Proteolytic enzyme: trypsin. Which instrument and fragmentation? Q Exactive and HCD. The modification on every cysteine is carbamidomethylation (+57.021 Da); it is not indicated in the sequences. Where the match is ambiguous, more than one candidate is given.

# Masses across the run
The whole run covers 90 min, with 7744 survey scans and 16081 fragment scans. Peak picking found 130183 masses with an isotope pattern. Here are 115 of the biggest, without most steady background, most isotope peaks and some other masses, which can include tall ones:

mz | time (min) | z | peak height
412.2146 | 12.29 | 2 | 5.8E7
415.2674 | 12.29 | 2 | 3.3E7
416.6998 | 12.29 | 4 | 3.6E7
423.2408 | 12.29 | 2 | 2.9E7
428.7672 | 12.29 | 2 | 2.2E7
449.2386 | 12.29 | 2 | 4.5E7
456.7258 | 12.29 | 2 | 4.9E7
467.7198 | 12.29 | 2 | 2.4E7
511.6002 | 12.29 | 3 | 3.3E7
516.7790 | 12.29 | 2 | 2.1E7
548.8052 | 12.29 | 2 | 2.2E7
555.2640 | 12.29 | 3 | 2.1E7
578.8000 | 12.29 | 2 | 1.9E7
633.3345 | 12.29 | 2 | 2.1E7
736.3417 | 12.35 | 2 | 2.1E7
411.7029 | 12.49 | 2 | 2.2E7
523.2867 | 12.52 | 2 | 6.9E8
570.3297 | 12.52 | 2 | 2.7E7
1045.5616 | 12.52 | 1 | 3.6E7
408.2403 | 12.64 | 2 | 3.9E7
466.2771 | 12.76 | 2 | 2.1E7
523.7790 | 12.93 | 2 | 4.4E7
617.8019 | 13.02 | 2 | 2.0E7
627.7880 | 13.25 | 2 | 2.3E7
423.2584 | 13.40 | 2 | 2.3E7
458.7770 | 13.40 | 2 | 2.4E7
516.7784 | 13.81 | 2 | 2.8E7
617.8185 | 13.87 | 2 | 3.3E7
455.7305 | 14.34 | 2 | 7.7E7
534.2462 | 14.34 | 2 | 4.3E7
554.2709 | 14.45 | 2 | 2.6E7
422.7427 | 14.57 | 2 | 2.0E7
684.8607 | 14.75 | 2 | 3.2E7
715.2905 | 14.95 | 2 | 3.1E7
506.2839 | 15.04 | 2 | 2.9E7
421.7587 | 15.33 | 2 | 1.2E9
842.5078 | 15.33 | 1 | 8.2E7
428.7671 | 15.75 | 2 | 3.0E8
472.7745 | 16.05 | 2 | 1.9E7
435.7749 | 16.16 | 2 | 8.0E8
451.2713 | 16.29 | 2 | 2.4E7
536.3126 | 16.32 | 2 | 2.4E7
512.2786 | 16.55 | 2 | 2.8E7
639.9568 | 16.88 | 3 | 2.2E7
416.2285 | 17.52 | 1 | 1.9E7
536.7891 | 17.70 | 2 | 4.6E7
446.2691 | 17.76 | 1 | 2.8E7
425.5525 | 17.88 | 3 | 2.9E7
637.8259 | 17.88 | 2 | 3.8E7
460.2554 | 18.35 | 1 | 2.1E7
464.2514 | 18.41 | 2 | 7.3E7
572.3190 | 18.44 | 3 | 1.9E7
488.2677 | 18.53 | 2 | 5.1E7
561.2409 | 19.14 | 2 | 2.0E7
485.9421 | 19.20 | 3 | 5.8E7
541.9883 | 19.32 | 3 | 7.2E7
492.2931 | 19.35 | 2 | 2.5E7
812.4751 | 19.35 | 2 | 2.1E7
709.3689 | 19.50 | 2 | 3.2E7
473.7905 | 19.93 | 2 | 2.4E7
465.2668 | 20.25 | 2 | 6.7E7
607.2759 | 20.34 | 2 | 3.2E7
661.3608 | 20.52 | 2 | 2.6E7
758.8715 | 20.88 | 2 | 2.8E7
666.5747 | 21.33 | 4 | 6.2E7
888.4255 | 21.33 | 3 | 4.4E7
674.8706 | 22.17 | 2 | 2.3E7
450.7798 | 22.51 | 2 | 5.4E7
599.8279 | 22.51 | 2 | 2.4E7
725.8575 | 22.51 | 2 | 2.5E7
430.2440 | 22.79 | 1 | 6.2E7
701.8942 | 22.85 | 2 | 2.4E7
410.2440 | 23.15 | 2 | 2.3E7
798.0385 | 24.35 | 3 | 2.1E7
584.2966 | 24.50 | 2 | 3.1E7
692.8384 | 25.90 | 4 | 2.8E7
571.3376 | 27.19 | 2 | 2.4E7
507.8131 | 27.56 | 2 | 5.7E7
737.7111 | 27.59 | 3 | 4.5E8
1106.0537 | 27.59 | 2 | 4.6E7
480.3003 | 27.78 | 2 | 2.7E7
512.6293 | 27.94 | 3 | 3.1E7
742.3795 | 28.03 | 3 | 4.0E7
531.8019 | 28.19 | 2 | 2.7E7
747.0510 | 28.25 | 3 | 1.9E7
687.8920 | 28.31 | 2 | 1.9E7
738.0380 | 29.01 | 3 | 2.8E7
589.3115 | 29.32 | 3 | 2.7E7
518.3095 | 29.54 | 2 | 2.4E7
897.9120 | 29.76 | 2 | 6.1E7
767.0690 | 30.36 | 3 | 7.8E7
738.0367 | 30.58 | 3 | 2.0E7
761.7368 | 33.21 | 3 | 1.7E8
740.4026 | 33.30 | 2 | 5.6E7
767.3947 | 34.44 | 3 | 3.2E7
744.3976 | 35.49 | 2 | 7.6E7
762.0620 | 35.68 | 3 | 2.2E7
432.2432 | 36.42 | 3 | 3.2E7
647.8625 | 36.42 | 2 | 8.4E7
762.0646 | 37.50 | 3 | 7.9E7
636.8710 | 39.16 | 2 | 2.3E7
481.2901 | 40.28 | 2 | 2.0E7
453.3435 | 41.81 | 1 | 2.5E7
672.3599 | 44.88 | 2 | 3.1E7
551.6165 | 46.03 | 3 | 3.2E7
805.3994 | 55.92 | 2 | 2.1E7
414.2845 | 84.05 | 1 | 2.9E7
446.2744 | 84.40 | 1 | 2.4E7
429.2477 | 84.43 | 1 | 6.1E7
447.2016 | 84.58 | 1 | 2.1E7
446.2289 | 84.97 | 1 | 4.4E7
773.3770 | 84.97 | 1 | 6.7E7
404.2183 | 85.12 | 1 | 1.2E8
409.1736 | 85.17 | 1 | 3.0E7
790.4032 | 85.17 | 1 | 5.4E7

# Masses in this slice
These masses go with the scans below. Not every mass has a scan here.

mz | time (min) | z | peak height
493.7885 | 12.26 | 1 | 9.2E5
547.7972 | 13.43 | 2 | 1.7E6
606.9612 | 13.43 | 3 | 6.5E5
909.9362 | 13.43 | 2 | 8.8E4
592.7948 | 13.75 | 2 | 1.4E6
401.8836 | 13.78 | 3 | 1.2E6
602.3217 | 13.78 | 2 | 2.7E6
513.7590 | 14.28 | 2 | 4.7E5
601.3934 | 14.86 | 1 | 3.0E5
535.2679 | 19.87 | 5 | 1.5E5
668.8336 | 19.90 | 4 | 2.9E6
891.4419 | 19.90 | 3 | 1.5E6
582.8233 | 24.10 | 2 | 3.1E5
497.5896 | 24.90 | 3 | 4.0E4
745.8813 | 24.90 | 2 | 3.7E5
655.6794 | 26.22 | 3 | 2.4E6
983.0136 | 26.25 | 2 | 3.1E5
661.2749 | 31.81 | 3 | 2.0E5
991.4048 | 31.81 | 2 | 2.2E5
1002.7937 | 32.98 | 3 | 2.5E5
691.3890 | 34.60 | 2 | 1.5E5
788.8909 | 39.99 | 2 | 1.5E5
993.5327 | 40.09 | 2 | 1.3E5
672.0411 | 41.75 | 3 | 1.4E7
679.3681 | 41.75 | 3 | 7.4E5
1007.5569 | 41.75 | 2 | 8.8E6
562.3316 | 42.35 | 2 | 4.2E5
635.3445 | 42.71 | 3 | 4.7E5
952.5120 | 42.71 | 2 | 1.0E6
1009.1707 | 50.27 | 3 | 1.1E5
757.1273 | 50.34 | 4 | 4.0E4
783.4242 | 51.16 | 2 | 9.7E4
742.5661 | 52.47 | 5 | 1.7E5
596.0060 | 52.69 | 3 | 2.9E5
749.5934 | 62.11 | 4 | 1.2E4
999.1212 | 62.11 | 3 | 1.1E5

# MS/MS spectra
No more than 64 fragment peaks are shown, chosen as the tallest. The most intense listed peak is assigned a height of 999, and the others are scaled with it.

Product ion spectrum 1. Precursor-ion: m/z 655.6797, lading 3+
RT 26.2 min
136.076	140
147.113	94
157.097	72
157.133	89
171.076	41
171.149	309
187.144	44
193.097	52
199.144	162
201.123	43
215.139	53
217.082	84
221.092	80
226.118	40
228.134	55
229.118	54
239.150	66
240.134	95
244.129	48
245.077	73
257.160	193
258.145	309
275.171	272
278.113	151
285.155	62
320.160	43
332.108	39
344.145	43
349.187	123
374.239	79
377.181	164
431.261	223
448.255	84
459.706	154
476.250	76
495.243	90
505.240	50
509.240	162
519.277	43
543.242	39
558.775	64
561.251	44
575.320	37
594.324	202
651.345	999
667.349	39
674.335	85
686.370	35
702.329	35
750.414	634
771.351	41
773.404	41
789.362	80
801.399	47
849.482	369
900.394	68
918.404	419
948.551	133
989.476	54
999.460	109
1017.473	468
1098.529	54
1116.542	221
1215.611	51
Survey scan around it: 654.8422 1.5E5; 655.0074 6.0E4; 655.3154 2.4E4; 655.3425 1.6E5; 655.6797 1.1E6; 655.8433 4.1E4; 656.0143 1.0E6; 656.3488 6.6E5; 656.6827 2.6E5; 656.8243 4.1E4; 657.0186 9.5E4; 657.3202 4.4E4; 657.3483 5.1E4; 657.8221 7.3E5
Annotated peaks: 147.113 is y1 +K, 275.171 is y2 +Q, 374.239 is y3 +V, 431.261 is y4 +G, 594.324 is y5 +Y, 651.345 is y6 +G, 750.414 is y7 +V, 849.482 is y8 +V, 948.551 is y9 +V, 217.082 is b2 +TD, 332.108 is b3 +D, 561.251 is b5 +KT, 674.335 is b6 +L, 789.362 is b7 +D, 918.404 is b8 +E, 459.706 is b8^2, 1017.473 is b9 +V, 509.240 is b9^2, 1116.542 is b10 +V, 558.775 is b10^2, 1215.611 is b11 +V, 257.160 is y2-18, 258.145 is y2-17, 543.242 is b5-18, 771.351 is b7-18, 900.394 is b8-18, 999.460 is b9-18, 1098.529 is b10-18, 989.476 is a9, 157.097 is internal VG, 171.149 is internal VV-28, 187.144 is internal TL-28, 193.097 is internal GY-28, 199.144 is internal VV, 201.123 is internal LD-28, 215.139 is internal TL, 221.092 is internal GY, 228.134 is internal VQ, 229.118 is internal LD, 244.129 is internal DK, 245.077 is internal DE, 278.113 is internal GYG, 285.155 is internal GVQ, 320.160 is internal VGY, 344.145 is internal DEV, 377.181 is internal VGYG, 136.076 is immonium Y
Proposed sequence: TDDKTLDEVVVVGYGVQK - 99%

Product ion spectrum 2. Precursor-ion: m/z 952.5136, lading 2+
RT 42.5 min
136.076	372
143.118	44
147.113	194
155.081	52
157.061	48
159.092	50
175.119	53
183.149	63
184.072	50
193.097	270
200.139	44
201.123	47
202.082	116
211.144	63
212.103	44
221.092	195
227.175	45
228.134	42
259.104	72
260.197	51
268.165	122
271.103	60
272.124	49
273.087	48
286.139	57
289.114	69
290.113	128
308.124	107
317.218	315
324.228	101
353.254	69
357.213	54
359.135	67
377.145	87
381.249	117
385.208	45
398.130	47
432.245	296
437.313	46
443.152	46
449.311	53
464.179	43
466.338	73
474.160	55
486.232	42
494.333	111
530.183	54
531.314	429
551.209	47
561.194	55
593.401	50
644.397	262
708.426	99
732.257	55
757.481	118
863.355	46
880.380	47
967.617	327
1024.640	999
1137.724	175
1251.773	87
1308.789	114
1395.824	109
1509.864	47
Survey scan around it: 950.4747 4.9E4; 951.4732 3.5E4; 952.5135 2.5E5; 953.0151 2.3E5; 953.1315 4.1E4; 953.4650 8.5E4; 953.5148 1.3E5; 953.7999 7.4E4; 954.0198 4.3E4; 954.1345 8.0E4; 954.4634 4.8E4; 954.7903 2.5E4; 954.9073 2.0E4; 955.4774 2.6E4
Annotated peaks: 147.113 is y1 +K, 260.197 is y2 +L, 317.218 is y3 +G, 432.245 is y4 +D, 531.314 is y5 +V, 644.397 is y6 +I, 757.481 is y7 +L, 967.617 is y9 +PL, 1024.640 is y10 +G, 1137.724 is y11 +I, 1251.773 is y12 +N, 1308.789 is y13 +G, 1395.824 is y14 +S, 1509.864 is y15 +N, 221.092 is b2 +GY, 308.124 is b3 +S, 880.380 is b9, 290.113 is b3-18, 377.145 is b4-18, 863.355 is b9-17, 193.097 is a2, 155.081 is internal GP, 183.149 is internal PL-28, 184.072 is internal SN-18, 200.139 is internal NI-28, 202.082 is internal SN, 211.144 is internal PL, 227.175 is internal LL, 228.134 is internal NI, 259.104 is internal NSG, 268.165 is internal IGP, 271.103 is internal SSN-18, 272.124 is internal VDG, 286.139 is internal DGL, 289.114 is internal SSN, 324.228 is internal PLL, 381.249 is internal IGPL, 385.208 is internal IVDG, 437.313 is internal PLLI, 136.076 is immonium Y
Proposed sequence: GYSSNSGNIGPLLIVDGLK - 99%

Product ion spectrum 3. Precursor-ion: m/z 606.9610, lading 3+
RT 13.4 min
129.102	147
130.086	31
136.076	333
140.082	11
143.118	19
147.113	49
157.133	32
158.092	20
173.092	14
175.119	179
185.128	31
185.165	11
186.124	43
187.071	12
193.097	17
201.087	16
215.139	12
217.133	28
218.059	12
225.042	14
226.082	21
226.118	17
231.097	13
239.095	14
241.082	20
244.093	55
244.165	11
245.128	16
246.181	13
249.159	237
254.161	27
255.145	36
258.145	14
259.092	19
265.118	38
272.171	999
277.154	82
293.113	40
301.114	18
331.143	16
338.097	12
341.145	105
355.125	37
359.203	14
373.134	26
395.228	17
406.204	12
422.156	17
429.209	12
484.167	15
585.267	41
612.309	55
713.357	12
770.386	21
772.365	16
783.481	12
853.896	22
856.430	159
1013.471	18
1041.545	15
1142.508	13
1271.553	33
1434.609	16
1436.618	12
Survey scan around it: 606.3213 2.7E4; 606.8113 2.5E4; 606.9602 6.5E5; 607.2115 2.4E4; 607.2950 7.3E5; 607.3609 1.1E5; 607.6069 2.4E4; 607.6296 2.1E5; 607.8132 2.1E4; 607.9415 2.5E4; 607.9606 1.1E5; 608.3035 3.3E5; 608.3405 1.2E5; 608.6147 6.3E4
Annotated peaks: 175.119 is y1 +R, 272.171 is y2 +P, 612.309 is y5 +PQD, 856.430 is y7 +PF, 1041.545 is y9 +GK, 277.154 is b2 +IY, 158.092 is y1-17, 254.161 is y2-18, 255.145 is y2-17, 249.159 is a2, 186.124 is internal GK, 187.071 is internal EG, 217.133 is internal PF-28, 226.082 is internal EN-18, 226.118 is internal PQ, 231.097 is internal EE-28, 241.082 is internal EE-18, 244.093 is internal EN, 245.128 is internal PF, 259.092 is internal EE, 265.118 is internal YE-28, 293.113 is internal YE, 301.114 is internal NEG, 341.145 is internal PQD, 355.125 is internal EEN-18, 373.134 is internal EEN, 422.156 is internal YEE, 429.209 is internal NEGK, 585.267 is internal PFPQD, 136.076 is immonium Y
Proposed sequence: IYEENEGKPFPQDPR - 99%

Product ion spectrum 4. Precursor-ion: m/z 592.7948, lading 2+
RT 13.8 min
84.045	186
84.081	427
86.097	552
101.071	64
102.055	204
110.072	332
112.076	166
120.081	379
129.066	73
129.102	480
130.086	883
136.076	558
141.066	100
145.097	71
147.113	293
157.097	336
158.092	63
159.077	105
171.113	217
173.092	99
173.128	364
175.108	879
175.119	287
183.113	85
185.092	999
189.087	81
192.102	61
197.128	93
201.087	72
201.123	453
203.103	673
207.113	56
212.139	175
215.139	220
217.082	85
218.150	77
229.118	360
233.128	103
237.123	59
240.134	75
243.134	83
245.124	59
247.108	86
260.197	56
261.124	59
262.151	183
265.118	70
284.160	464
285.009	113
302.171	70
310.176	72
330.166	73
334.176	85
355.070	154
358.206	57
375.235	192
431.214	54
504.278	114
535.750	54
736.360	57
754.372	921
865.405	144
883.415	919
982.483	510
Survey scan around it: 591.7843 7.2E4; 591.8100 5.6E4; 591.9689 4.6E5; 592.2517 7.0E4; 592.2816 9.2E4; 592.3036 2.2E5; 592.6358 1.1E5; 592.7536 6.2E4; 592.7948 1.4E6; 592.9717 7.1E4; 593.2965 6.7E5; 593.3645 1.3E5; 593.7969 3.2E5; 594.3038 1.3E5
Annotated peaks: 175.119 is y1 +R, 262.151 is y2 +S, 375.235 is y3 +I, 504.278 is y4 +E, 754.372 is y6 +YS, 883.415 is y7 +E, 982.483 is y8 +V, 203.103 is b2 +TT, 302.171 is b3 +V, 431.214 is b4 +E, 158.092 is y1-17, 245.124 is y2-17, 358.206 is y3-17, 736.360 is y6-18, 865.405 is y7-18, 185.092 is b2-18, 284.160 is b3-18, 175.108 is a2, 173.128 is internal TV-28, 183.113 is internal TV-18, 189.087 is internal SE-28, 201.123 is internal TV, 215.139 is internal EI-28, 217.082 is internal SE, 229.118 is internal VE, 243.134 is internal EI, 330.166 is internal TVE, 84.045 is immonium E-18, 86.097 is immonium L/I, 102.055 is immonium E, 136.076 is immonium Y
Proposed sequence: TTVEYSEISR - 99%

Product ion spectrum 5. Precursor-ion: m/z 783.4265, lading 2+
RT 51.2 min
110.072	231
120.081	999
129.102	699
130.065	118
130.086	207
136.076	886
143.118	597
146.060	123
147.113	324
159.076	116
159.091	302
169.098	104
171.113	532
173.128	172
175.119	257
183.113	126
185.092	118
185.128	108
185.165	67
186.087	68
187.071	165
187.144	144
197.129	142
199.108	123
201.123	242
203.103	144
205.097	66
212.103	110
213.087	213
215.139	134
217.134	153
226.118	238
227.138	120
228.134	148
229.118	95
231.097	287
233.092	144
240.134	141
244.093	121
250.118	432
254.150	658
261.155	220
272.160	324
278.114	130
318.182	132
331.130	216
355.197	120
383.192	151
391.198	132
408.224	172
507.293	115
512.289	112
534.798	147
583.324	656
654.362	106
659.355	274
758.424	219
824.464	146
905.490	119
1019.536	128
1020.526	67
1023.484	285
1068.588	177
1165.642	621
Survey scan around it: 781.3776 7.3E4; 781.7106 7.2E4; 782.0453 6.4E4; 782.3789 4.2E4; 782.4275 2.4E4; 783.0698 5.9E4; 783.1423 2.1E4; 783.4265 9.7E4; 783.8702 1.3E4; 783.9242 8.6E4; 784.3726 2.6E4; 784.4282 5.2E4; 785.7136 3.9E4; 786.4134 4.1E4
Annotated peaks: 147.113 is y1 +K, 261.155 is y2 +N, 408.224 is y3 +F, 507.293 is y4 +V, 654.362 is y5 +F, 824.464 is y7 +GL, 1068.588 is y9 +PF, 534.798 is y9^2, 1165.642 is y10 +P, 583.324 is y10^2, 171.113 is b2 +GI, 272.160 is b3 +T, 129.102 is y1-18, 130.086 is y1-17, 391.198 is y3-17, 254.150 is b3-18, 383.192 is b4-18, 143.118 is a2, 187.144 is internal IT-28, 197.129 is internal IT-18, 203.103 is internal TE-28, 205.097 is internal FG, 213.087 is internal TE-18, 215.139 is internal IT, 231.097 is internal TE, 318.182 is internal FGL, 512.289 is internal PPFGL, 659.355 is internal PPFGLF, 120.081 is immonium F
Proposed sequence: GITEPPFGLFVFNK - 99%

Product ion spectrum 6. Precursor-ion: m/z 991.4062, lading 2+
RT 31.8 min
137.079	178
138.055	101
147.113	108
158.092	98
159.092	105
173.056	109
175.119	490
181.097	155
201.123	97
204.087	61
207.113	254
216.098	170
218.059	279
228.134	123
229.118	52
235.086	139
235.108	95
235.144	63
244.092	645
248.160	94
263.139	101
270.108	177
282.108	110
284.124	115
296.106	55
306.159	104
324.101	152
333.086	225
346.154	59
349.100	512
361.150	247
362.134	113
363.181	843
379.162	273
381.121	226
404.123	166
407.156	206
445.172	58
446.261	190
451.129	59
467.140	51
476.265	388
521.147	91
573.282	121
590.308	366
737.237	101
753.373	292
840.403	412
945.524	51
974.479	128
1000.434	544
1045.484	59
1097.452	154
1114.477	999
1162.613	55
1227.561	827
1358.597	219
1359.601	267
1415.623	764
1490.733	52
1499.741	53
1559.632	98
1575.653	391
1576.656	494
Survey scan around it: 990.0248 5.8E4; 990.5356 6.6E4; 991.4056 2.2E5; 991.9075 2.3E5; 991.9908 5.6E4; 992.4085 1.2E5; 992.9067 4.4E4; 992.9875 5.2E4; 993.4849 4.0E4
Annotated peaks: 175.119 is y1 +R, 306.159 is y2 +M, 363.181 is y3 +G, 476.265 is y4 +L, 590.308 is y5 +N, 753.373 is y6 +Y, 840.403 is y7 +S, 1000.434 is y8 +C, 1114.477 is y9 +N, 1227.561 is y10 +L, 1358.597 is y11 +M, 1415.623 is y12 +G, 1575.653 is y13 +C, 173.056 is b2 +GD, 244.092 is b3 +A, 407.156 is b4 +Y, 158.092 is y1-17, 346.154 is y3-17, 573.282 is y5-17, 1097.452 is y9-17, 737.237 is b7-18, 216.098 is a3, 379.162 is a4, 207.113 is internal AY-28, 218.059 is internal CG, 228.134 is internal LN, 235.108 is internal AY, 296.106 is internal YC-28, 324.101 is internal YC, 349.100 is internal CGM, 381.121 is internal YCG, 1359.601 is y11 isotope, 1576.656 is y13 isotope
Proposed sequence: GDAYCGMLNCSYNLGMR - 99%

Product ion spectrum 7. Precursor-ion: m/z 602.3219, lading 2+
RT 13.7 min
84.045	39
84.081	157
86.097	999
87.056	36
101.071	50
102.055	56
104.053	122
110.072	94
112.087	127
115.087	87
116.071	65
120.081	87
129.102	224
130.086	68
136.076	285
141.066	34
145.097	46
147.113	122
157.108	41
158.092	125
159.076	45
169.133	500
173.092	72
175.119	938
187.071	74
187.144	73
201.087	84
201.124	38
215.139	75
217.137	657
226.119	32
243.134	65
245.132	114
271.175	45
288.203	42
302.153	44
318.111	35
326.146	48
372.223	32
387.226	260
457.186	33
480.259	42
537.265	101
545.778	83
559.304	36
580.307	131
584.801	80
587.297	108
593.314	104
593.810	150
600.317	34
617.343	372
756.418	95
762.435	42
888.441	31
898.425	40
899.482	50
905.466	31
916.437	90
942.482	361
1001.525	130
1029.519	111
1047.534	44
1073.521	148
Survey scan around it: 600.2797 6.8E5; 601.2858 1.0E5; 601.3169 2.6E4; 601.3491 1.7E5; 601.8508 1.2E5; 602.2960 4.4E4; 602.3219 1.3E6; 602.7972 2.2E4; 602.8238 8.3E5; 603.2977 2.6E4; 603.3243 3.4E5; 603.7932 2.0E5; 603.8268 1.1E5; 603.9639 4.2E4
Annotated peaks: 175.119 is y1 +R, 288.203 is y2 +I, 617.343 is y5 +PMT, 387.226 is y6^2 +R, 480.259 is y8^2 +GE, 545.778 is y9^2 +M, 245.132 is b2 +IM, 302.153 is b3 +G, 587.297 is b5 +ER, 916.437 is b8 +PMT, 1029.519 is b9 +I, 157.108 is y1-18, 158.092 is y1-17, 271.175 is y2-17, 372.223 is y3-17, 600.317 is y5-17, 756.418 is y6-17, 942.482 is y8-17, 1073.521 is y9-17, 537.265 is y9-17^2, 898.425 is b8-18, 217.137 is a2, 559.304 is a5, 888.441 is a8, 1001.525 is a9, 593.314 is p-18^2, 593.810 is p-17^2, 159.076 is internal GE-28, 187.071 is internal GE, 187.144 is internal TI-28, 215.139 is internal TI, 318.111 is internal MGE, 84.045 is immonium E-18, 86.097 is immonium L/I, 102.055 is immonium E, 104.053 is immonium M, 112.087 is immonium R-17
Proposed sequence: IMGERPMTIR - 99%

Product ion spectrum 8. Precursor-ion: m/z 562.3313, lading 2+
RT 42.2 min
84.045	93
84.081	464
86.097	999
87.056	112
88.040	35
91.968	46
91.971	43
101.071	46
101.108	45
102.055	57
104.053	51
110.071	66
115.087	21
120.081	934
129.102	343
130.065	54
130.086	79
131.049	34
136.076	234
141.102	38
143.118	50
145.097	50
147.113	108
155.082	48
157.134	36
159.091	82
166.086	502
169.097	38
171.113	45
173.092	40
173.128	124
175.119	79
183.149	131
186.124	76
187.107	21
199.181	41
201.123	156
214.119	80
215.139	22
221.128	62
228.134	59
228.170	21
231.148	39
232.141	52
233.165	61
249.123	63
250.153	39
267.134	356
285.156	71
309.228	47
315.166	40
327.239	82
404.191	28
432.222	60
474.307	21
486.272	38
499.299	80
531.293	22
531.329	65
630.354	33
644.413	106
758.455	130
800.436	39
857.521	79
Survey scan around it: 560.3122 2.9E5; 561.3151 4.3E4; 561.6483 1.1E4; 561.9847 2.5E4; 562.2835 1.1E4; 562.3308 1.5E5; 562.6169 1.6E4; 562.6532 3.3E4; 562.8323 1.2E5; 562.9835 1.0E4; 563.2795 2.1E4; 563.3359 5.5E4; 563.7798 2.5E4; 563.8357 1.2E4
Annotated peaks: 166.086 is y1 +F, 267.134 is y2 +T, 228.170 is b2 +KV, 327.239 is b3 +V, 474.307 is b4 +F, 531.329 is b5 +G, 644.413 is b6 +I, 758.455 is b7 +N, 857.521 is b8 +V, 249.123 is y2-18, 309.228 is b3-18, 101.108 is a1, 143.118 is internal GI-28, 171.113 is internal GI, 173.128 is internal VT-28, 186.124 is internal NV-28, 201.123 is internal VT, 214.119 is internal NV, 228.134 is internal IN, 285.156 is internal GIN, 315.166 is internal NVT, 432.222 is internal FGIN, 84.081 is immonium K-17, 86.097 is immonium L/I, 87.056 is immonium N, 120.081 is immonium F
Proposed sequence: KVVFGINVTF - 99%

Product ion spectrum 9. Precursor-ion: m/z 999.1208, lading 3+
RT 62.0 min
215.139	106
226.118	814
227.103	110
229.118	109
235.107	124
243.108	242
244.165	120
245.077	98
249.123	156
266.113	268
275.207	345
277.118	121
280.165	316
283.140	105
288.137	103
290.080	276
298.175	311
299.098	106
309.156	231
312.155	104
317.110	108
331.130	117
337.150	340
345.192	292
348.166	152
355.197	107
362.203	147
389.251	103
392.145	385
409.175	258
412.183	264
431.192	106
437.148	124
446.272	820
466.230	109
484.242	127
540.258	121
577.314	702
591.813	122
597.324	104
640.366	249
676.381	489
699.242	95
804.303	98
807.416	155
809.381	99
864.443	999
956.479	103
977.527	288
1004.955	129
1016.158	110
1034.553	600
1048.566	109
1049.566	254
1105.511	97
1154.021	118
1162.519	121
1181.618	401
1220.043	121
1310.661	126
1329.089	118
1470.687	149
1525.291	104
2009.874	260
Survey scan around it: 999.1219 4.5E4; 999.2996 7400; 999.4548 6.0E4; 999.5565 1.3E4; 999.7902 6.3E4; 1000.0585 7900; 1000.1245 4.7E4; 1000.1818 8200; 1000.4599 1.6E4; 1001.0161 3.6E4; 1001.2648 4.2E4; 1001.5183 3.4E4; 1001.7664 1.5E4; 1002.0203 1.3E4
Annotated peaks: 275.207 is y2 +KK, 389.251 is y3 +N, 446.272 is y4 +G, 577.314 is y5 +M, 676.381 is y6 +V, 807.416 is y7 +M, 864.443 is y8 +G, 977.527 is y9 +L, 1034.553 is y10 +G, 1181.618 is y11 +F, 1310.661 is y12 +E, 1470.687 is y13 +C, 809.381 is y14^2 +F, 1004.955 is y17^2 +FED, 243.108 is b3 +GQG, 540.258 is b6-18, 226.118 is internal GPA, 245.077 is internal ED, 249.123 is internal FE-28, 277.118 is internal FE, 283.140 is internal QGP, 288.137 is internal GMV, 290.080 is internal CE, 299.098 is internal DNS-18, 317.110 is internal DNS, 392.145 is internal FED, 431.192 is internal PAFD, 437.148 is internal FCE
Proposed sequence: GQGPAFDNSLFEDFCEFGLGMVMGNKK - 99%

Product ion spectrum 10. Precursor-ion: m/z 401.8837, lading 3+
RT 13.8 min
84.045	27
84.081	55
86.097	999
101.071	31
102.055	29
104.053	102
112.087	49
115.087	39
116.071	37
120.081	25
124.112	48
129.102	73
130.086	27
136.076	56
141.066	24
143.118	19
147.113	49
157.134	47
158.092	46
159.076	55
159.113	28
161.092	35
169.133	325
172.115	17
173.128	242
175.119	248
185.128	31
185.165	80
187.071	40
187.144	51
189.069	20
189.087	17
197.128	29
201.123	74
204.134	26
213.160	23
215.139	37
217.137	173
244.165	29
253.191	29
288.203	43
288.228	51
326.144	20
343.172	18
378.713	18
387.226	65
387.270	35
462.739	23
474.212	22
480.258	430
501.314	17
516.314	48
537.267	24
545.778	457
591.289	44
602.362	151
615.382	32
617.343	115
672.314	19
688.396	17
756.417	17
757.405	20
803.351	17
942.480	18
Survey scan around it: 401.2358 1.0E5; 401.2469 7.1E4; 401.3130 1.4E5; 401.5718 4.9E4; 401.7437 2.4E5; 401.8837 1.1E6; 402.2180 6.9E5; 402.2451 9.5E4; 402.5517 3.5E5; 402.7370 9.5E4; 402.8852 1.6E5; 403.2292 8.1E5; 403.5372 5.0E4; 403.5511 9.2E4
The same neutral mass as scan 7, in a different charge state and at about the same time. The peaks in common include scan 7's y1, y2, y5, y6^2, y8^2 and y9^2.
Annotated peaks: 175.119 is y1 +R, 288.203 is y2 +I, 617.343 is y5 +PMT, 387.226 is y6^2 +R, 480.258 is y8^2 +GE, 545.778 is y9^2 +M, 158.092 is y1-17, 756.417 is y6-17, 378.713 is y6-17^2, 942.480 is y8-17, 537.267 is y9-17^2, 217.137 is a2, 159.076 is internal GE-28, 187.071 is internal GE, 187.144 is internal TI-28, 189.069 is internal MG, 197.128 is internal TI-18, 215.139 is internal TI, 343.172 is internal GER, 474.212 is internal MGER, 84.045 is immonium E-18, 86.097 is immonium L/I, 102.055 is immonium E, 104.053 is immonium M, 112.087 is immonium R-17
Proposed sequence: IMGERPMTIR - 99%

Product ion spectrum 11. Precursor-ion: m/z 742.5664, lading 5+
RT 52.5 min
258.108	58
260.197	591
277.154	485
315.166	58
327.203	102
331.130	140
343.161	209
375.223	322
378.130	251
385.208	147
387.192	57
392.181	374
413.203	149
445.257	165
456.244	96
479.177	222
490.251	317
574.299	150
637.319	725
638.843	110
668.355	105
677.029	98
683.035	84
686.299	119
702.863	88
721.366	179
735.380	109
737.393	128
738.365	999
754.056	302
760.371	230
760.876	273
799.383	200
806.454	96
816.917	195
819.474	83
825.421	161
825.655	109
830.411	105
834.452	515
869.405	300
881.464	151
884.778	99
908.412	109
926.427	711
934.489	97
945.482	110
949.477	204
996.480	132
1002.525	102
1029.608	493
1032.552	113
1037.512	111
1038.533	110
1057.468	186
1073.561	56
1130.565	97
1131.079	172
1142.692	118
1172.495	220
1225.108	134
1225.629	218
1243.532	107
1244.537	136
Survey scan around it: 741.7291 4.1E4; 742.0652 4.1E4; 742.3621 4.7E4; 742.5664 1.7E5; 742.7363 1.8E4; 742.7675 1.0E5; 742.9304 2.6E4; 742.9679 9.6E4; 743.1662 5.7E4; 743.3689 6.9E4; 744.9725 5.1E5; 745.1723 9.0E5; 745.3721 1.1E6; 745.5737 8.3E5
Annotated peaks: 260.197 is y2 +LK, 375.223 is y3 +D, 490.251 is y4 +D, 637.319 is y5 +F, 738.365 is y6 +T, 869.405 is y7 +M, 926.427 is y8 +G, 1057.468 is y9 +M, 1172.495 is y10 +D, 1243.532 is y11 +A, 277.154 is b2 +YL, 392.181 is b3 +D, 1225.629 is b10, 908.412 is y8-18, 825.421 is b14-17^2, 258.108 is internal AAD, 327.203 is internal PTK, 378.130 is internal FDD, 385.208 is internal ELAA, 445.257 is internal PPLH, 479.177 is internal TFDD, 574.299 is internal PPLHE, 686.299 is internal PTKDED, 721.366 is internal PPLHEF, 737.393 is internal PLHEFL, 1244.537 is y11 isotope
Proposed sequence: YLDPPLHEFLPTKDEDIKELAADMGMTFDDLK isolated at M+1 - 90%

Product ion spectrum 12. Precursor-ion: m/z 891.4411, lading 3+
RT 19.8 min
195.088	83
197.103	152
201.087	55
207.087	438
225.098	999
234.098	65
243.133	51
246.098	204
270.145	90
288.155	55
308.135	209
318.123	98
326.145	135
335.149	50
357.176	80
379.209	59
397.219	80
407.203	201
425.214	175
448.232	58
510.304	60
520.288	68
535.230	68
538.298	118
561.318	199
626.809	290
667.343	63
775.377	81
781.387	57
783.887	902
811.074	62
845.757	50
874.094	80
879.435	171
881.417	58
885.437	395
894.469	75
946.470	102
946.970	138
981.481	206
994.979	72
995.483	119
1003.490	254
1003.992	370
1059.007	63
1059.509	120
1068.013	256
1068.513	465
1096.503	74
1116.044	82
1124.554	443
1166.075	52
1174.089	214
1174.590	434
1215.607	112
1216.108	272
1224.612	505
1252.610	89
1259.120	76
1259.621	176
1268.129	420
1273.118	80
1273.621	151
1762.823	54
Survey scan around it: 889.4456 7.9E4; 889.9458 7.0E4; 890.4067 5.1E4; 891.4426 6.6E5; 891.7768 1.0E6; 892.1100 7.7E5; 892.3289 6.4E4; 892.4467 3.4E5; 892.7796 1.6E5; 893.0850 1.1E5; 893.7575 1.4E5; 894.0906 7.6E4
Annotated peaks: 335.149 is y2 +CR, 448.232 is y3 +L, 561.318 is y4 +L, 981.481 is y7 +QYE, 1096.503 is y8 +D, 1252.610 is y9 +R, 626.809 is y9^2, 783.887 is y12^2 +KAD, 946.470 is y15^2 +LPD, 1003.490 is y16^2 +N, 1068.013 is y17^2 +E, 1124.554 is y18^2 +L, 1174.089 is y19^2 +V, 1224.612 is y20^2 +T, 1268.129 is y21^2 +S, 845.757 is y21^3, 225.098 is b2 +HS, 326.145 is b3 +T, 425.214 is b4 +V, 538.298 is b5 +L, 667.343 is b6 +E, 781.387 is b7 +N, 894.469 is b8 +L, 318.123 is y2-17, 775.377 is y12-17^2, 881.417 is y14-17^2, 994.979 is y16-17^2, 1059.007 is y17-18^2, 1059.509 is y17-17^2, 1116.044 is y18-17^2, 1215.607 is y20-18^2, 1216.108 is y20-17^2, 1259.120 is y21-18^2, 1259.621 is y21-17^2, 207.087 is b2-18, 308.135 is b3-18, 407.203 is b4-18, 520.288 is b5-18, 197.103 is a2, 397.219 is a4, 510.304 is a5, 885.437 is p-18^3, 243.133 is internal LE, 270.145 is internal STV-18, 288.155 is internal STV, 357.176 is internal LEN, 946.970 is y15^2 isotope, 995.483 is y16-17^2 isotope, 1003.992 is y16^2 isotope, 1068.513 is y17^2 isotope, 1174.590 is y19^2 isotope
Proposed sequence: HSTVLENLPDKADRDQYELLCR - 99%

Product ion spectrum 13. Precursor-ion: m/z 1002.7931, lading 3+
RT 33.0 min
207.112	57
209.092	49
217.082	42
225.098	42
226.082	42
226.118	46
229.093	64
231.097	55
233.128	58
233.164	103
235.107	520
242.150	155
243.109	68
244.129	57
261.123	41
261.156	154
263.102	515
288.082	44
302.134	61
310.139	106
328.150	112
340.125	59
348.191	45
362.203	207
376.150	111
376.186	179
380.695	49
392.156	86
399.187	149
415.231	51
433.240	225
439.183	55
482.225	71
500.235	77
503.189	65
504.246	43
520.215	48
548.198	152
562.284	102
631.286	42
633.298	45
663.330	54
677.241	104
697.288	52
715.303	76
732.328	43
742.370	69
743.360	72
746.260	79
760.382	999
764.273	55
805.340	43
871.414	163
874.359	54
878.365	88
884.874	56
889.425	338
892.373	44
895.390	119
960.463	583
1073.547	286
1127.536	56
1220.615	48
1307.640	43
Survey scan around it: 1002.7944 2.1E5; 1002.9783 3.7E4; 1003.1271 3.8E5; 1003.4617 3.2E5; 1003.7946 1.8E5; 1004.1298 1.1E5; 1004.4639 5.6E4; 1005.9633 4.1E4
Annotated peaks: 261.156 is y2 +NK, 362.203 is y3 +T, 433.240 is y4 +A, 562.284 is y5 +E, 663.330 is y6 +T, 760.382 is y7 +P, 380.695 is y7^2, 889.425 is y8 +E, 960.463 is y9 +A, 1073.547 is y10 +L, 1220.615 is y11 +F, 1307.640 is y12 +S, 263.102 is b2 +DF, 376.186 is b3 +I, 504.246 is b4 +Q, 732.328 is b6 +NN, 895.390 is b7 +Y, 244.129 is y2-17, 415.231 is y4-18, 742.370 is y7-18, 743.360 is y7-17, 871.414 is y8-18, 715.303 is b6-17, 878.365 is b7-17, 633.298 is b10-18^2, 884.874 is b15-18^2, 235.107 is a2, 348.191 is a3, 217.082 is internal ES, 229.093 is internal NN, 231.097 is internal TE, 233.128 is internal PY-28, 242.150 is internal IQ, 243.109 is internal QN, 261.123 is internal PY, 288.082 is internal DGD, 302.134 is internal TEA, 310.139 is internal EPT-18, 328.150 is internal EPT, 376.150 is internal PYD, 392.156 is internal NNY, 399.187 is internal AEPT, 500.235 is internal PTEAT, 520.215 is internal QNNY, 548.198 is internal PYDGD, 677.241 is internal PYDGDE
Proposed sequence: DFIQNNYKPYDGDESFLAEPTEATNK - 99%

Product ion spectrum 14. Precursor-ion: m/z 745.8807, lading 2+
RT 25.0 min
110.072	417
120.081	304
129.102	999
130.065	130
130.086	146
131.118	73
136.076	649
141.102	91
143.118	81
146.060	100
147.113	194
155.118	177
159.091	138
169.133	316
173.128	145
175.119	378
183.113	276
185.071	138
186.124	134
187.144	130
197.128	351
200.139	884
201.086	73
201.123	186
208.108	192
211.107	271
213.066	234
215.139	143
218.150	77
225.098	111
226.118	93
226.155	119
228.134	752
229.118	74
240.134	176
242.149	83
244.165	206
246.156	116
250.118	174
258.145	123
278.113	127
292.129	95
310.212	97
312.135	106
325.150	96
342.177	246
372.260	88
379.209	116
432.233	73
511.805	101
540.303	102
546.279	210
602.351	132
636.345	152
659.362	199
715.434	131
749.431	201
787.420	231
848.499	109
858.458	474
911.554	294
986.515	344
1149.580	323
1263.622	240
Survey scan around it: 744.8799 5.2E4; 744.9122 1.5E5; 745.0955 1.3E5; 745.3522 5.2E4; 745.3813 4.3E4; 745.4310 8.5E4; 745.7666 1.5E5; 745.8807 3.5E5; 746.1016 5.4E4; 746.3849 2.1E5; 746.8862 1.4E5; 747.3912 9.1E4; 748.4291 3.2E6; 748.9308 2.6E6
Annotated peaks: 175.119 is y1 +R, 246.156 is y2 +A, 432.233 is y3 +W, 546.279 is y4 +N, 659.362 is y5 +L, 787.420 is y6 +Q, 858.458 is y7 +A, 986.515 is y8 +Q, 1149.580 is y9 +Y, 1263.622 is y10 +N, 228.134 is b2 +NL, 342.177 is b3 +N, 211.107 is b2-17, 325.150 is b3-17, 200.139 is a2, 242.149 is internal QL, 250.118 is internal NY-28, 278.113 is internal NY, 292.129 is internal YQ, 136.076 is immonium Y, 159.091 is immonium W
Proposed sequence: NLNYQAQLNWAR - 99%

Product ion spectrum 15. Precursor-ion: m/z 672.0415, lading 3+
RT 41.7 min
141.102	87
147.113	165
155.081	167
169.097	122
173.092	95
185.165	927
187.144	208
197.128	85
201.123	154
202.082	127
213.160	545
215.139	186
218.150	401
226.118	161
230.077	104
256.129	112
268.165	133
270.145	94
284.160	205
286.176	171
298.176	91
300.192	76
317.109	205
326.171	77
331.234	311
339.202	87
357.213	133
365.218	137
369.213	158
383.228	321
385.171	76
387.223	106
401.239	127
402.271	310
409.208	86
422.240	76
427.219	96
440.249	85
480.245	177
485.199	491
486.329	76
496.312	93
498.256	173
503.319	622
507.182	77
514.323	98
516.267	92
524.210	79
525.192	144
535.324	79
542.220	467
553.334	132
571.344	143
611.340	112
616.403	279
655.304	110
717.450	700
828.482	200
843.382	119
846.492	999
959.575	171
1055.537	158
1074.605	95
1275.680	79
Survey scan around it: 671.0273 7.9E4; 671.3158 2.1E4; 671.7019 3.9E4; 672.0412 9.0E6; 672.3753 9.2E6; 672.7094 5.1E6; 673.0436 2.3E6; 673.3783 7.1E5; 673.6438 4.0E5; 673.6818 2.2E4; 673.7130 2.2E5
Annotated peaks: 147.113 is y1 +K, 218.150 is y2 +A, 331.234 is y3 +L, 402.271 is y4 +A, 503.319 is y5 +T, 616.403 is y6 +I, 717.450 is y7 +T, 846.492 is y8 +E, 959.575 is y9 +I, 1074.605 is y10 +D, 1275.680 is y12 +SN, 213.160 is b2 +IV, 300.192 is b3 +S, 401.239 is b4 +T, 514.323 is b5 +L, 571.344 is b6 +G, 1055.537 is b11, 201.123 is y2-17, 828.482 is y8-18, 383.228 is b4-18, 496.312 is b5-18, 553.334 is b6-18, 185.165 is a2, 486.329 is a5, 141.102 is internal PA-28, 155.081 is internal GP, 169.097 is internal PA, 173.092 is internal TA, 187.144 is internal TL-28, 197.128 is internal TL-18, 202.082 is internal SN, 215.139 is internal TL, 226.118 is internal GPA, 230.077 is internal ND, 256.129 is internal PAS, 268.165 is internal LGP, 286.176 is internal ITA, 317.109 is internal SND, 339.202 is internal LGPA, 357.213 is internal TALA, 369.213 is internal TLGP, 387.223 is internal TITA, 485.199 is internal PASND
Proposed sequence: IVSTLGPASNDIETITALAK - 99%

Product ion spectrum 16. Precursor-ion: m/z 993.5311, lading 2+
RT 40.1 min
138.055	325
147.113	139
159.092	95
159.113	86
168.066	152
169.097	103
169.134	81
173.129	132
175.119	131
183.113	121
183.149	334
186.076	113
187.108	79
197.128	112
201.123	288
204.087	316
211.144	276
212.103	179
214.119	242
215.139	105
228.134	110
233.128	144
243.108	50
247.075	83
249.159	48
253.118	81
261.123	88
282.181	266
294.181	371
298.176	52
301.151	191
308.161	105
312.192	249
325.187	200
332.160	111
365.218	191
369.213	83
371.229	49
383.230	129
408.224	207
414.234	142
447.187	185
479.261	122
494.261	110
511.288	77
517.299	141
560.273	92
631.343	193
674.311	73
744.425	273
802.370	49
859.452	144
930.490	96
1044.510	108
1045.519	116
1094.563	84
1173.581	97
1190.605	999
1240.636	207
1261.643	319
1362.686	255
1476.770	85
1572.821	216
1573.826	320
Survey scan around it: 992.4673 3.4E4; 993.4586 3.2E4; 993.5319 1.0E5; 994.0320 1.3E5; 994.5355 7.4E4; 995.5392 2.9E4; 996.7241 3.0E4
Annotated peaks: 147.113 is y1 +K, 517.299 is y4 +QEL, 631.343 is y5 +N, 744.425 is y6 +L, 859.452 is y7 +D, 930.490 is y8 +A, 1190.605 is y10 +PY, 1261.643 is y11 +A, 1362.686 is y12 +T, 1572.821 is y14 +PL, 201.123 is b2 +LS, 414.234 is b4 +VN, 511.288 is b5 +P, 371.229 is y3-18, 1173.581 is y10-17, 183.113 is b2-18, 282.181 is b3-18, 494.261 is b5-17, 173.129 is a2, 294.181 is internal PLT-18, 301.151 is internal SVN, 312.192 is internal PLT, 325.187 is internal NPL, 332.160 is internal APY, 383.230 is internal PLTA, 447.187 is internal PYAD, 560.273 is internal PYADL, 674.311 is internal PYADLN, 1573.826 is y14 isotope
Proposed sequence: LSVNPLTAPYADLNQELK - 99%

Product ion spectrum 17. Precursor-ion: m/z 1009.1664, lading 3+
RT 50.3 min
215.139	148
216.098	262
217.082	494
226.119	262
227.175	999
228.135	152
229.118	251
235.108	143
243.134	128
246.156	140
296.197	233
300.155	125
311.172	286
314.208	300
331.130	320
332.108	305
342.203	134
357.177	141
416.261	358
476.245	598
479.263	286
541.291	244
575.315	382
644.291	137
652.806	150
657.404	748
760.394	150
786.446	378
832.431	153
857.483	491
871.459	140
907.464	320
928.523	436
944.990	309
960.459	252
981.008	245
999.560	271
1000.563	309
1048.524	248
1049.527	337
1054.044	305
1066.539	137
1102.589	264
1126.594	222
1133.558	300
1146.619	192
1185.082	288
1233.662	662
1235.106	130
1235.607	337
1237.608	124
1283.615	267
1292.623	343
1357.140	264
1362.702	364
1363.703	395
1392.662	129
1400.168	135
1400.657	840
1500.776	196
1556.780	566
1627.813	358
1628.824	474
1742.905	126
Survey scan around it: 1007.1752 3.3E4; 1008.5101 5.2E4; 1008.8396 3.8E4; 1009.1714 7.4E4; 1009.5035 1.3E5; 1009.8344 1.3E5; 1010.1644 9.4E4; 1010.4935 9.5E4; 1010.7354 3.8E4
Annotated peaks: 246.156 is y2 +AR, 416.261 is y4 +GI, 657.404 is y7 +GAI, 786.446 is y8 +E, 857.483 is y9 +A, 928.523 is y10 +A, 999.560 is y11 +A, 1146.619 is y12 +F, 1233.662 is y13 +S, 1362.702 is y14 +E, 1556.780 is y16 +GH, 1627.813 is y17 +A, 1133.558 is y22^2, 1400.168 is y27^2, 227.175 is b2 +LL, 314.208 is b3 +S, 1283.615 is y25-17^2, 296.197 is b3-18, 332.108 is internal SED, 479.263 is internal FAFL, 1000.563 is y11 isotope, 1363.703 is y14 isotope, 1628.824 is y17 isotope
Proposed sequence: LLSEDTTCFAFLAGHESFAAAEGAIGIAR - 99%

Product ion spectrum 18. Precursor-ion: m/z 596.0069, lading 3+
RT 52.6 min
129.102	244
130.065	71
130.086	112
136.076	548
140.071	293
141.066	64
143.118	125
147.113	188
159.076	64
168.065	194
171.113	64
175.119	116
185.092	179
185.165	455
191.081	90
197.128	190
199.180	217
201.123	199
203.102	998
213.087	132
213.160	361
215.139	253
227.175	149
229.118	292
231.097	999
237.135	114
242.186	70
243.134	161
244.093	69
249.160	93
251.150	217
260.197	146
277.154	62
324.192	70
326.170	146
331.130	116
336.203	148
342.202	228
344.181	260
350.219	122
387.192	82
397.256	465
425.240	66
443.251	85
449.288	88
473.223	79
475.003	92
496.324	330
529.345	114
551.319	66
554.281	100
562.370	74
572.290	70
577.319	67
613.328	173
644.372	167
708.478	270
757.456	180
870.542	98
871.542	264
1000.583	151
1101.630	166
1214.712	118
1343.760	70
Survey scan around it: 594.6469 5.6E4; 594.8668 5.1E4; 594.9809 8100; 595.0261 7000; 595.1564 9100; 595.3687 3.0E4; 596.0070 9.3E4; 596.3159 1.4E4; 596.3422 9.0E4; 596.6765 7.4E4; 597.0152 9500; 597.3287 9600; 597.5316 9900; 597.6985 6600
Annotated peaks: 147.113 is y1 +K, 260.197 is y2 +L, 397.256 is y3 +H, 496.324 is y4 +V, 708.478 is y6 +LV, 871.542 is y7 +Y, 1000.583 is y8 +E, 1101.630 is y9 +T, 551.319 is y9^2, 1214.712 is y10 +L, 1343.760 is y11 +E, 231.097 is b2 +TE, 344.181 is b3 +L, 443.251 is b4 +V, 572.290 is b5 +E, 129.102 is y1-18, 130.086 is y1-17, 242.186 is y2-18, 213.087 is b2-18, 326.170 is b3-18, 425.240 is b4-18, 554.281 is b5-18, 203.102 is a2, 185.165 is internal LV-28, 197.128 is internal LT-18, 201.123 is internal VE-28, 213.160 is internal LV, 215.139 is internal LT, 229.118 is internal VE, 237.135 is internal VH, 243.134 is internal EL, 249.160 is internal YL-28, 251.150 is internal HL, 277.154 is internal YL, 324.192 is internal ELV-18, 336.203 is internal VVH, 342.202 is internal ELV, 350.219 is internal VHL, 449.288 is internal LVVH, 473.223 is internal ELTE, 136.076 is immonium Y
Proposed sequence: TELVELTEYLVVHLK - 99%

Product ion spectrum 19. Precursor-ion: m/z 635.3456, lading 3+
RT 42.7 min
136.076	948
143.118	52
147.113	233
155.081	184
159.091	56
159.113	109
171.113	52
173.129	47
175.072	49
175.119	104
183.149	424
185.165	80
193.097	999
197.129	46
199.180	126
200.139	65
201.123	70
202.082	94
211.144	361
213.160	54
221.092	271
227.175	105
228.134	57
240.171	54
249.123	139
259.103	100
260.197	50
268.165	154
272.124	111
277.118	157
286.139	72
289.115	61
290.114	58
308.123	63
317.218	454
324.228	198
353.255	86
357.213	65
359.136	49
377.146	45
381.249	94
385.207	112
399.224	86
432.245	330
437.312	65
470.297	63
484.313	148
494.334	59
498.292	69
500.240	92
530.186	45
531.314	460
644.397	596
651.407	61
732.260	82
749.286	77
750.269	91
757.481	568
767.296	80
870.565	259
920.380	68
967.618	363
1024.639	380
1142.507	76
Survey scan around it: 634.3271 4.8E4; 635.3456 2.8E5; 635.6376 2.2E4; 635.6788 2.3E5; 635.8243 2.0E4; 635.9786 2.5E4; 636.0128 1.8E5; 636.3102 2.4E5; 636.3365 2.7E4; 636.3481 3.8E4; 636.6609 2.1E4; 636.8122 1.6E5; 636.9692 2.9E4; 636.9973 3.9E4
Same neutral mass as scan 2, in a different charge state and at about the same time. The peaks in common include that scan's y2, y3, y4, y5, y6, y7, y9 and y10.
Annotated peaks: 147.113 is y1 +K, 260.197 is y2 +L, 317.218 is y3 +G, 159.113 is y3^2, 432.245 is y4 +D, 531.314 is y5 +V, 644.397 is y6 +I, 757.481 is y7 +L, 870.565 is y8 +L, 967.618 is y9 +P, 484.313 is y9^2, 1024.639 is y10 +G, 221.092 is b2 +GY, 308.123 is b3 +S, 767.296 is b8, 290.114 is b3-18, 377.146 is b4-18, 749.286 is b8-18, 750.269 is b8-17, 920.380 is b10-17, 193.097 is a2, 143.118 is internal IG-28, 155.081 is internal GP, 171.113 is internal IG, 175.072 is internal SS, 183.149 is internal PL-28, 185.165 is internal IV-28, 199.180 is internal LL-28, 200.139 is internal NI-28, 202.082 is internal SN, 211.144 is internal PL, 213.160 is internal IV, 227.175 is internal LL, 228.134 is internal NI, 259.103 is internal NSG, 268.165 is internal IGP, 272.124 is internal VDG, 286.139 is internal DGL, 289.115 is internal SSN, 324.228 is internal PLL, 381.249 is internal IGPL, 385.207 is internal IVDG, 437.312 is internal PLLI, 651.407 is internal PLLIVD, 136.076 is immonium Y
Proposed sequence: GYSSNSGNIGPLLIVDGLK - 99%

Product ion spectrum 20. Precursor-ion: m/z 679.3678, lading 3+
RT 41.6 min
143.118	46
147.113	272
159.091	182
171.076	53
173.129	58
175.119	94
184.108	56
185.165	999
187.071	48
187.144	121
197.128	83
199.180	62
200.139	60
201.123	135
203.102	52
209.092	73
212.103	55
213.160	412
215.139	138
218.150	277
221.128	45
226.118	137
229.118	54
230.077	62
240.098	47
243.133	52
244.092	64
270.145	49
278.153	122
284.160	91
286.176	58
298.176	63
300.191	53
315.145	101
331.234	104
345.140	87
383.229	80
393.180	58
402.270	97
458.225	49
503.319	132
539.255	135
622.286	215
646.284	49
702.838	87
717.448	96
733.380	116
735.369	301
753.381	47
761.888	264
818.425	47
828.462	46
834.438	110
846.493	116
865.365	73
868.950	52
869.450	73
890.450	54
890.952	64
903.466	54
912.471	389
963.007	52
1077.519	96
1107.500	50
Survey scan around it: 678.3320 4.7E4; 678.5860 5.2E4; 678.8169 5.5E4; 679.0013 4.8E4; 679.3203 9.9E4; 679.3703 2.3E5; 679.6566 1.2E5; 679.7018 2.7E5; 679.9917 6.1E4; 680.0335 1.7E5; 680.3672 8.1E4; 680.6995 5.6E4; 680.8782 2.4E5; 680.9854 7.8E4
Relative to scan 15, the neutral mass is about 21.98 Da heavier. The peaks in common include that scan's b3, y1, y2, y3, y4, y5, y7 and y8. Moved by the same mass: that scan's b11 to 1077.519.
Annotated peaks: 147.113 is y1 +K, 218.150 is y2 +A, 331.234 is y3 +L, 402.270 is y4 +A, 503.319 is y5 +T, 717.448 is y7 +TI, 846.493 is y8 +E, 733.380 is y14^2, 761.888 is y15^2 +G, 818.425 is y16^2 +L, 868.950 is y17^2 +T, 912.471 is y18^2 +S, 213.160 is b2 +IV, 300.191 is b3 +S, 1077.519 is b11, 200.139 is y2-18, 201.123 is y2-17, 753.381 is y15-17^2, 903.466 is y18-18^2, 383.229 is b4-18, 185.165 is a2, 187.144 is internal TL-28, 197.128 is internal TL-18, 215.139 is internal TL, 226.118 is internal GPA, 243.133 is internal IE, 286.176 is internal ITA, 869.450 is y17^2 isotope
Proposed sequence: IVSTLGPASNDIETITALAK + a sodium ion in place of a proton (+21.982 Da) (site open) - 90%

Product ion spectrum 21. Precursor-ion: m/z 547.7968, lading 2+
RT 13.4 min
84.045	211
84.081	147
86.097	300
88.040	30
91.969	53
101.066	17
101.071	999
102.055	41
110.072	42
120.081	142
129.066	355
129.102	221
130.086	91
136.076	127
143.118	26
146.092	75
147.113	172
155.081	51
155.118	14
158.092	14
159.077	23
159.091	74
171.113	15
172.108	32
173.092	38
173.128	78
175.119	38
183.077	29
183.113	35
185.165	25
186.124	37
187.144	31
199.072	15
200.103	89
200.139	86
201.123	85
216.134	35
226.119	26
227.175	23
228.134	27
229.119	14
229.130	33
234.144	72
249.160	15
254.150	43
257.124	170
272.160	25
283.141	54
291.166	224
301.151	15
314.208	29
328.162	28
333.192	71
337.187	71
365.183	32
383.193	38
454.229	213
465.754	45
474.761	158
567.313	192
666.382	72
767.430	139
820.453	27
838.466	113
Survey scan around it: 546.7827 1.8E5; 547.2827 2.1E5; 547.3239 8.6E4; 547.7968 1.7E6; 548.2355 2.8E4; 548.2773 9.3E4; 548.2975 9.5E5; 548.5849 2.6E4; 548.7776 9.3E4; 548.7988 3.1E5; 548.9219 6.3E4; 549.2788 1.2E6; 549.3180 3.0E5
Annotated peaks: 147.113 is y1 +K, 234.144 is y2 +S, 291.166 is y3 +G, 454.229 is y4 +Y, 567.313 is y5 +L, 666.382 is y6 +V, 767.430 is y7 +T, 838.466 is y8 +A, 129.066 is b2 +GA, 257.124 is b3 +Q, 328.162 is b4 +A, 129.102 is y1-18, 130.086 is y1-17, 216.134 is y2-18, 820.453 is y8-18, 474.761 is y9-18^2, 101.071 is a2, 229.130 is a3, 155.081 is internal AT-18, 172.108 is internal AQ-28, 173.092 is internal AT, 173.128 is internal TV-28, 183.113 is internal TV-18, 200.103 is internal AQ, 201.123 is internal TV, 254.150 is internal ATV-18, 272.160 is internal ATV, 283.141 is internal QAT-18, 301.151 is internal QAT, 314.208 is internal TVL, 84.045 is immonium Q-17, 84.081 is immonium K-17, 86.097 is immonium L/I, 136.076 is immonium Y
Proposed sequence: GAQATVLYGSK - 99%

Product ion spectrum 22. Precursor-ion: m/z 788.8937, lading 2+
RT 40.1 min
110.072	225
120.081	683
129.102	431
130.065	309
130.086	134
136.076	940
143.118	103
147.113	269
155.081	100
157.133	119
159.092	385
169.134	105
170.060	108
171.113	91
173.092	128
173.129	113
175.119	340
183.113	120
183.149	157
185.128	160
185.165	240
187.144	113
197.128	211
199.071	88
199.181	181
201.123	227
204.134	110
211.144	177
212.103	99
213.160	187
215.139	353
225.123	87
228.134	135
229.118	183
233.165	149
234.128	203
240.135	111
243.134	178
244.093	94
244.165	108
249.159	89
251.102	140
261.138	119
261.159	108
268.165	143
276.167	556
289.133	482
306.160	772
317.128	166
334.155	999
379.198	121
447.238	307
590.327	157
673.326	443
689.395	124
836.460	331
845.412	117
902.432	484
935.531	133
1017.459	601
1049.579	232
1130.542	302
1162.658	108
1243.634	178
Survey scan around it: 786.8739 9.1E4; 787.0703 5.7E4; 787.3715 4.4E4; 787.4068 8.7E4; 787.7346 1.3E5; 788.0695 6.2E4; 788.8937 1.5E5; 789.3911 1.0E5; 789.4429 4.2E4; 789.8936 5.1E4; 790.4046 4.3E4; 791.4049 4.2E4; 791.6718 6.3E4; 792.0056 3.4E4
Annotated peaks: 175.119 is y1 +R, 276.167 is y2 +T, 673.326 is y6, 845.412 is y8 +TA, 902.432 is y9 +G, 1017.459 is y10 +N(deam), 1130.542 is y11 +L, 1243.634 is y12 +L, 334.155 is b2 +WF, 447.238 is b3 +L, 306.160 is a2, 120.081 is immonium F, 159.092 is immonium W
Proposed sequence: WFLLN(deam)GTAPGQDTR - 99%

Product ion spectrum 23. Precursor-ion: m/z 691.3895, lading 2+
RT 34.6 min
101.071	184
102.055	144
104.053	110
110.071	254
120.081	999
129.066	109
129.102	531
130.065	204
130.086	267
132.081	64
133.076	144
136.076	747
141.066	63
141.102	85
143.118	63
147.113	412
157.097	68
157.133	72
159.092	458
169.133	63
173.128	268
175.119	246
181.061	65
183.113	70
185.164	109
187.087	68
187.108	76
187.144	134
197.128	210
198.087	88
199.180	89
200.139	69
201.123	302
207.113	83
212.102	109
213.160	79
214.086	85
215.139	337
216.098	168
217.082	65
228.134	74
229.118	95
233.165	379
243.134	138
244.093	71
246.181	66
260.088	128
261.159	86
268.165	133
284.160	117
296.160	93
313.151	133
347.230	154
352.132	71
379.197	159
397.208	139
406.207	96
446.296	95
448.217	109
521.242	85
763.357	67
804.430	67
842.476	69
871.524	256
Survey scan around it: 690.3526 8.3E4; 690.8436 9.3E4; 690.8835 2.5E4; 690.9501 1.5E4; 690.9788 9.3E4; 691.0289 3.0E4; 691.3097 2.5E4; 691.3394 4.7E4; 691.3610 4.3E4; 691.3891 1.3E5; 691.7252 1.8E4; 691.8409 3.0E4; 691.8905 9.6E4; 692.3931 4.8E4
Annotated peaks: 147.113 is y1 +K, 347.230 is y3 +SI, 446.296 is y4 +V, 871.524 is y8, 296.160 is b3 +(pyro)-QAI, 397.208 is b4 +T, 129.102 is y1-18, 130.086 is y1-17, 379.197 is b4-18, 268.165 is a3, 101.071 is immonium Q
Proposed sequence: (pyro)-QAITNPNTIVSIK - 99%

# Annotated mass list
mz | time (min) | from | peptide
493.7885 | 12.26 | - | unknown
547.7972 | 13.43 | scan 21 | GAQATVLYGSK
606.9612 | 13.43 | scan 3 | IYEENEGKPFPQDPR
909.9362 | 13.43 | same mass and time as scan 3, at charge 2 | IYEENEGKPFPQDPR
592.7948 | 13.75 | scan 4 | TTVEYSEISR
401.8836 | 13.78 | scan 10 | IMGERPMTIR
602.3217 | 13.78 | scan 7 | IMGERPMTIR
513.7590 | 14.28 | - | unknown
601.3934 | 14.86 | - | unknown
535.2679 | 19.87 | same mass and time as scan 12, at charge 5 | HSTVLENLPDKADRDQYELLCR
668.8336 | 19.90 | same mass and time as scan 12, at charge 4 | HSTVLENLPDKADRDQYELLCR
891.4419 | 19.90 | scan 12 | HSTVLENLPDKADRDQYELLCR
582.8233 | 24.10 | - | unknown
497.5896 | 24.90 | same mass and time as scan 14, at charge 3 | NLNYQAQLNWAR
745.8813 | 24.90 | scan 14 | NLNYQAQLNWAR
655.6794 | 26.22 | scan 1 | TDDKTLDEVVVVGYGVQK
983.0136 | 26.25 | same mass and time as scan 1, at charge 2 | TDDKTLDEVVVVGYGVQK
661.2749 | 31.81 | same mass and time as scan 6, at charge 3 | GDAYCGMLNCSYNLGMR
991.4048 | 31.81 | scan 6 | GDAYCGMLNCSYNLGMR
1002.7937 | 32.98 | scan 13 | DFIQNNYKPYDGDESFLAEPTEATNK
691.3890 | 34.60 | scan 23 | (pyro)-QAITNPNTIVSIK
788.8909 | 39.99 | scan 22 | WFLLN(deam)GTAPGQDTR
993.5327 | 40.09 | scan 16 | LSVNPLTAPYADLNQELK
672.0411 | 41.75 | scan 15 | IVSTLGPASNDIETITALAK
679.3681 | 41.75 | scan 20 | IVSTLGPASNDIETITALAK, carrying a sodium ion in place of a proton (+21.982 Da) at an undetermined site
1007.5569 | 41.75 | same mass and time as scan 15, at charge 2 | IVSTLGPASNDIETITALAK
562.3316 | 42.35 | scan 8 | KVVFGINVTF
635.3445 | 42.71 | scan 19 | GYSSNSGNIGPLLIVDGLK
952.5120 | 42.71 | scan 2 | GYSSNSGNIGPLLIVDGLK
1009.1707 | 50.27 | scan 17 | LLSEDTTCFAFLAGHESFAAAEGAIGIAR
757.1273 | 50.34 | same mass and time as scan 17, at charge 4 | LLSEDTTCFAFLAGHESFAAAEGAIGIAR
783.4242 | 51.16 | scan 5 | GITEPPFGLFVFNK
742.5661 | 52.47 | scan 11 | YLDPPLHEFLPTKDEDIKELAADMGMTFDDLK isolated at M+1
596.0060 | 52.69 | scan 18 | TELVELTEYLVVHLK
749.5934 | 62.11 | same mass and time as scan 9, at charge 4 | GQGPAFDNSLFEDFCEFGLGMVMGNKK
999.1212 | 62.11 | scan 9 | GQGPAFDNSLFEDFCEFGLGMVMGNKK